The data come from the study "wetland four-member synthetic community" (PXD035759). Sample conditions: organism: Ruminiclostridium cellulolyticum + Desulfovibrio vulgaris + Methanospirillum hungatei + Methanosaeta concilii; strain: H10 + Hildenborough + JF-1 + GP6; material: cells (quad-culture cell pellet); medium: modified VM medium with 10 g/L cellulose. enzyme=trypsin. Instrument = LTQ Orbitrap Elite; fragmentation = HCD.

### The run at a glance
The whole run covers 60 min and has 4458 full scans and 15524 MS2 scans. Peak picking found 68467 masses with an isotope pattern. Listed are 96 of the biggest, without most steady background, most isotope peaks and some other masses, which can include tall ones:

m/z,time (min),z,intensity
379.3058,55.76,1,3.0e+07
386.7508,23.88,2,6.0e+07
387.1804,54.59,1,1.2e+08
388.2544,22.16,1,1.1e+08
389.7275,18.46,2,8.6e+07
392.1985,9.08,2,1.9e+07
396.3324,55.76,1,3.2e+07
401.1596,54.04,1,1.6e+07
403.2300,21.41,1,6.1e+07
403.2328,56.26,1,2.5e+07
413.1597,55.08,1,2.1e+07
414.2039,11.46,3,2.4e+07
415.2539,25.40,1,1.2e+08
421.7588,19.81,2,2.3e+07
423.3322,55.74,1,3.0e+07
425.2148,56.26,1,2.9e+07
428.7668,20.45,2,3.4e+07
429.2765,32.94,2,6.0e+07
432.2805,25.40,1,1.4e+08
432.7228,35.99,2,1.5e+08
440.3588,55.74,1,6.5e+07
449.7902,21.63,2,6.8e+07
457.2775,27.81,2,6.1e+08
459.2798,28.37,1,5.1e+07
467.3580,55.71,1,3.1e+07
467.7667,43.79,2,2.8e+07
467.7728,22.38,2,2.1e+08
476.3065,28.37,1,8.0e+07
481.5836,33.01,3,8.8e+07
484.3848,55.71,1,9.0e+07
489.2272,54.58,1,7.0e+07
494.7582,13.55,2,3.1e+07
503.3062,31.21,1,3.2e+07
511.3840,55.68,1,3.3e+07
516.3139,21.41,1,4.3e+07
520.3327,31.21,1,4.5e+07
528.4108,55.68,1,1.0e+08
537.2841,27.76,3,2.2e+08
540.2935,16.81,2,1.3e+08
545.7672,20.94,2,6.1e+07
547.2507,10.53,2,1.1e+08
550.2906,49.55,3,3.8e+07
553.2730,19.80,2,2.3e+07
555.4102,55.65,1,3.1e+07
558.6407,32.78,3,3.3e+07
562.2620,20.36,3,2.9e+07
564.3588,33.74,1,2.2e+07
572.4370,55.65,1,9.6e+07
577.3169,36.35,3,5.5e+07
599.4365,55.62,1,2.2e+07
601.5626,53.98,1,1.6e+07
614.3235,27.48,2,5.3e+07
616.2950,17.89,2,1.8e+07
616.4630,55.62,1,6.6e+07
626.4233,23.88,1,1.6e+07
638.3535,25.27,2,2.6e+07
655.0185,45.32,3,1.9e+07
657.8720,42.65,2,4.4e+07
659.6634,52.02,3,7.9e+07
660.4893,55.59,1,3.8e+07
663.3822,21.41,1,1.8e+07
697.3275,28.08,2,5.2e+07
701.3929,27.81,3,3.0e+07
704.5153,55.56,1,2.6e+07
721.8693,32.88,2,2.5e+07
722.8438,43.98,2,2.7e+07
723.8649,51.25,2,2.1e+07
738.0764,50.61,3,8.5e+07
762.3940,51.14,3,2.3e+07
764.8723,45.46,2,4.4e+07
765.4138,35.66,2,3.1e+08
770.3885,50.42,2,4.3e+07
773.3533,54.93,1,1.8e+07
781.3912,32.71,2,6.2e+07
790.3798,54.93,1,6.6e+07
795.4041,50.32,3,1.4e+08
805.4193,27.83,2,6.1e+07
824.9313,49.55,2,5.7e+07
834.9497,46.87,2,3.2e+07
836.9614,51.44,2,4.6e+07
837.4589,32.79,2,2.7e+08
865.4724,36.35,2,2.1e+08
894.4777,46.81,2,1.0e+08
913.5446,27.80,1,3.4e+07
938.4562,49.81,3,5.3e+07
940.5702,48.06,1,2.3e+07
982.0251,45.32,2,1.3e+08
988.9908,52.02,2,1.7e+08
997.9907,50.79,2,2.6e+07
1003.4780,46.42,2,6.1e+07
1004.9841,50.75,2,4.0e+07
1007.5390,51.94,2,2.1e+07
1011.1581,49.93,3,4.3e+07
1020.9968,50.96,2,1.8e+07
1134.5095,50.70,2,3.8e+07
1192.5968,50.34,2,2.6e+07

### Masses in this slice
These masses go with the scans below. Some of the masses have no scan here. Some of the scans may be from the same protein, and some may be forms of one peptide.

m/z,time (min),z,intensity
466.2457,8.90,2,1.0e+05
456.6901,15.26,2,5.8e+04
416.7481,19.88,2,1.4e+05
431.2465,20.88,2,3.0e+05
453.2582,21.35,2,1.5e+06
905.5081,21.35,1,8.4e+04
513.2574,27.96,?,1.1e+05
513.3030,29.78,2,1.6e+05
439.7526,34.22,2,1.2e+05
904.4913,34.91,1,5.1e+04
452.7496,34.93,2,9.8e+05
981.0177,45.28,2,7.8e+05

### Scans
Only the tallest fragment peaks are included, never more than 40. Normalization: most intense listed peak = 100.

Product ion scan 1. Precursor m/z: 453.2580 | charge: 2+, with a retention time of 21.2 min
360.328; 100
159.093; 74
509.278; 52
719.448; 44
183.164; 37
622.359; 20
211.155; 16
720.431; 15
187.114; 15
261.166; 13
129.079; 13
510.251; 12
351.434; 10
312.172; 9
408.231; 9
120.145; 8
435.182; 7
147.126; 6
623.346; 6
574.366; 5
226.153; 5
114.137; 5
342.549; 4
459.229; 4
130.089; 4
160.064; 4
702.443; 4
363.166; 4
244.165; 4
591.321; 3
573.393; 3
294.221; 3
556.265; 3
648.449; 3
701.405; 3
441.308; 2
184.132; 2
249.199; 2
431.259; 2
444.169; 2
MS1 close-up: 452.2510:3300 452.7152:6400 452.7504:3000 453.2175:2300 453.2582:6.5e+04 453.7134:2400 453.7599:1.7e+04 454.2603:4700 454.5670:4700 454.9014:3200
Putative IDs:
- SVPITFNK, good, 95%
Protein: GerMN domain-containing protein (Ccel_1351, B8I1A7)
Labelled peaks:
261.166 → y2
408.231 → y3
509.278 → y4
622.359 → y5
719.448 → y6
187.114 → b2
130.089 → y1-NH3
701.405 → y6-H2O

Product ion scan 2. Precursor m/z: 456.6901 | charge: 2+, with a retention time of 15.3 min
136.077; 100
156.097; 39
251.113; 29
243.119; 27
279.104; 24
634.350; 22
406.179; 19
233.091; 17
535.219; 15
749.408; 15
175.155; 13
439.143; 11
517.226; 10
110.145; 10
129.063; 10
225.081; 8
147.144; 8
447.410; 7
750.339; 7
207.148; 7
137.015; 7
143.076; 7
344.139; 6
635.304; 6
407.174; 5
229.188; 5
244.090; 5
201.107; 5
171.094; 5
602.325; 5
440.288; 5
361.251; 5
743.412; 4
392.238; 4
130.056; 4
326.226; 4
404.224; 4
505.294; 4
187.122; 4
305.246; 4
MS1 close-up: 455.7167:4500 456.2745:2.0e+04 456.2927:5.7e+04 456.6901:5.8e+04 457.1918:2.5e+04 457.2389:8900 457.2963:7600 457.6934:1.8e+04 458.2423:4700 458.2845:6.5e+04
Putative IDs:
- YDVEYSH, fair, 80%
Protein: Uncharacterized protein (Ccel_2789, B8I7L6), if the peptide is right
Labelled peaks:
406.179 → y3
535.219 → y4
279.104 → b2
136.077 → imm(Y)

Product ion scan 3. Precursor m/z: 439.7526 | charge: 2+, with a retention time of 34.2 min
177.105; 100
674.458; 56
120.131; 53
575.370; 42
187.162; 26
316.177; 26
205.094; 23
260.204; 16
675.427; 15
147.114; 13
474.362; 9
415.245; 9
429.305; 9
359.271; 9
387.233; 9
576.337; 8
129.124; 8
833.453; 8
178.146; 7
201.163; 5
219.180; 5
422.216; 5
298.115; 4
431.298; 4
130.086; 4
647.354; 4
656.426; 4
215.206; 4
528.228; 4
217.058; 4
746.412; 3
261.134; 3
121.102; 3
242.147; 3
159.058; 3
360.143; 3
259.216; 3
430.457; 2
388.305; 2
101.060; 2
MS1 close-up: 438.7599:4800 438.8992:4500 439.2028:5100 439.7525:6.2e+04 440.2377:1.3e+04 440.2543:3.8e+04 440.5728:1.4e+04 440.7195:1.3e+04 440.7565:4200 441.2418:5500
Putative IDs:
- GFVTDVLK, firm, 99%
Protein: Oxidoreductase FAD/NAD(P)-binding domain protein (Ccel_2546, B8I6A9)
Labelled peaks:
147.114 → y1
260.204 → y2
359.271 → y3
205.094 → b2
130.086 → y1-NH3
177.105 → a2

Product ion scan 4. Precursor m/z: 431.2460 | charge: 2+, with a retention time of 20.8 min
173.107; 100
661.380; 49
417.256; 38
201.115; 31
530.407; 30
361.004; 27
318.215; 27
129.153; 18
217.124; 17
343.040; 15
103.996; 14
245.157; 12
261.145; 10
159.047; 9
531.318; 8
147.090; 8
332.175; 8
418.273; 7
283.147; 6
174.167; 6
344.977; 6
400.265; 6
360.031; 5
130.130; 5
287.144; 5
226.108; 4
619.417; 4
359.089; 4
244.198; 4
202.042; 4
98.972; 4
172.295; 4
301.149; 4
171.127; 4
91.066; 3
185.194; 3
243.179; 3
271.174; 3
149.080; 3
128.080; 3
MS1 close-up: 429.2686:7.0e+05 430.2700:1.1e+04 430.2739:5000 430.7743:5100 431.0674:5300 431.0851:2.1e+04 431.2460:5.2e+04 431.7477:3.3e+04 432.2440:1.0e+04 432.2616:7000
Putative IDs:
- SLMIVGNK, good, 90%
Protein: Peptidase S74 domain-containing protein (Ccel_1515, B8I241)
Labelled peaks:
417.256 → y4
661.380 → y6
332.175 → b3
301.149 → y3-NH3

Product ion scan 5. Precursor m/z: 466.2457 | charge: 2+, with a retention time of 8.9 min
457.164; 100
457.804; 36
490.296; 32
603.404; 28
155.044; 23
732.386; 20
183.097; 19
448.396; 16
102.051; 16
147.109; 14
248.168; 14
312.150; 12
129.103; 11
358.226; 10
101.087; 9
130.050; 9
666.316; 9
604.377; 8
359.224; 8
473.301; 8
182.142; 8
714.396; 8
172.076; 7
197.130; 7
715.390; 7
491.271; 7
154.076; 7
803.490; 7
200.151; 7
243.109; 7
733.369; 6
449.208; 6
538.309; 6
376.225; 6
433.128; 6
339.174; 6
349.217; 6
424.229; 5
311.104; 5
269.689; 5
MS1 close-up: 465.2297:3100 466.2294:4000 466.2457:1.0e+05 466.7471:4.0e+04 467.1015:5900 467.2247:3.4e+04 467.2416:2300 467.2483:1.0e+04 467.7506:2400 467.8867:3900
Putative IDs:
- QAELNQTK, firm, 99%
Protein: Toxin YqcG C-terminal domain-containing protein (Ccel_1492, B8I219)
Labelled peaks:
147.109 → y1
248.168 → y2
376.225 → y3
732.386 → y6
129.103 → y1-H2O
714.396 → y6-H2O
715.390 → y6-NH3
424.229 → b4-H2O
666.316 → b6-H2O

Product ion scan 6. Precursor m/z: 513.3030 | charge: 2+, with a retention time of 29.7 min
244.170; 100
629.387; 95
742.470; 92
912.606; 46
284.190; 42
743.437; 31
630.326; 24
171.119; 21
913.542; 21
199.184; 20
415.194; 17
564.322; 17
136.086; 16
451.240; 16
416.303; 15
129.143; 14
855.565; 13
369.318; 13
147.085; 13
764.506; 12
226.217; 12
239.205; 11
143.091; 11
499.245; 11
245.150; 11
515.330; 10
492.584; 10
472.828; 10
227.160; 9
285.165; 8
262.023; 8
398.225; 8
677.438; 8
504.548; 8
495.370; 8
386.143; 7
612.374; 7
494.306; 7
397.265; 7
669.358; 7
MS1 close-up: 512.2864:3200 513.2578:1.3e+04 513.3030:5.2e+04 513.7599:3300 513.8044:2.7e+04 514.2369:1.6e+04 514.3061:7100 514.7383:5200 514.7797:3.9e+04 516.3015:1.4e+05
Putative IDs:
- LGIDPLELR, speculative, 35%
Protein: Aldehyde oxidoreductase (mop, Q72BS5, Nitratidesulfovibrio vulgaris), if the peptide is right
Labelled peaks:
171.119 → b2
284.190 → b3

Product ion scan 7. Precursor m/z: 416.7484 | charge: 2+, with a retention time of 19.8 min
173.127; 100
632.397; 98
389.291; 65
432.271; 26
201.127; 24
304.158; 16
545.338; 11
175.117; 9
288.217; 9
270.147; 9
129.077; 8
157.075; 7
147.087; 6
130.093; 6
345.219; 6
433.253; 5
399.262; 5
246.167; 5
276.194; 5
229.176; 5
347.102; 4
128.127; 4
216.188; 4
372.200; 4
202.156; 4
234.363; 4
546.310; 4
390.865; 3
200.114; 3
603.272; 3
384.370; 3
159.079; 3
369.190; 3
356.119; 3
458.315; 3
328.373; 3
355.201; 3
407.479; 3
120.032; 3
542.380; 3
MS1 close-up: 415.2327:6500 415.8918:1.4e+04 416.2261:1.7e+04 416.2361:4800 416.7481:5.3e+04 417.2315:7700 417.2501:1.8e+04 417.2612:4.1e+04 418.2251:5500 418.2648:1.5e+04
Putative IDs:
- SISISVAR, good, 85%
Protein: Keratin, type II cytoskeletal 1 (KRT1, P04264, Homo sapiens) (or a close relative), a common contaminant
Labelled peaks:
175.117 → y1
246.167 → y2
345.219 → y3
432.271 → y4
545.338 → y5
632.397 → y6
201.127 → b2
270.147 → b3-H2O
173.127 → a2

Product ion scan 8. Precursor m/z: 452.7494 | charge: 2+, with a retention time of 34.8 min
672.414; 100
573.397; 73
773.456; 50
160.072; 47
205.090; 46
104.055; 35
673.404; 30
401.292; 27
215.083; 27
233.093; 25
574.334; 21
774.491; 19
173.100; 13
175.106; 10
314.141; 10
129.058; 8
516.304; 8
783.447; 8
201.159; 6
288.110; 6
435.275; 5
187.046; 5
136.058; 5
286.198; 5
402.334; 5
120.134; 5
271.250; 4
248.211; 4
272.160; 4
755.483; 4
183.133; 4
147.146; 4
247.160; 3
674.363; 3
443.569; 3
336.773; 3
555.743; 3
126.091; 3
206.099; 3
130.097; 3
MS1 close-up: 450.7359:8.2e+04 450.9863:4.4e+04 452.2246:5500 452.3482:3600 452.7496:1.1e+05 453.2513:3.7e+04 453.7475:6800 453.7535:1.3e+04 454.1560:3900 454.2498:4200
Putative IDs:
- MTVGDILR, firm, 99%
Protein: Transcriptional regulator, BadM/Rrf2 family (Ccel_1933, B8I3D8)
Labelled peaks:
401.292 → y3
516.304 → y4
672.414 → y6
773.456 → y7
233.093 → b2
215.083 → b2-H2O
314.141 → b3-H2O
104.055 → imm(M)

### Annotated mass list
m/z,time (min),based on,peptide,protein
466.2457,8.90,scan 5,QAELNQTK,Toxin YqcG C-terminal domain-containing protein (B8I219)
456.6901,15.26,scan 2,YDVEYSH (uncertain),"Uncharacterized protein (B8I7L6), if the peptide is right"
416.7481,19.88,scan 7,SISISVAR,"KRT1 of Homo sapiens (or a close relative), a contaminant"
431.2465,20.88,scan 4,SLMIVGNK,Peptidase S74 domain-containing protein (B8I241)
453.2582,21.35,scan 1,SVPITFNK,GerMN domain-containing protein (B8I1A7)
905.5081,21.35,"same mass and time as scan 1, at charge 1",SVPITFNK,GerMN domain-containing protein (B8I1A7)
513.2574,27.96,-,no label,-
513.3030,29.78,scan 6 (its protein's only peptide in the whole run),LGIDPLELR (only a guess),"mop, if the peptide is right (rests on one peptide)"
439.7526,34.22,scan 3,GFVTDVLK,Oxidoreductase FAD/NAD(P)-binding domain protein (B8I6A9)
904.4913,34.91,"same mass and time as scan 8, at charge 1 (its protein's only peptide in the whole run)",MTVGDILR,"Transcriptional regulator, BadM/Rrf2 family (B8I3D8) (rests on one peptide)"
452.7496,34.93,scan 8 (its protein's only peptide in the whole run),MTVGDILR,"Transcriptional regulator, BadM/Rrf2 family (B8I3D8) (rests on one peptide)"
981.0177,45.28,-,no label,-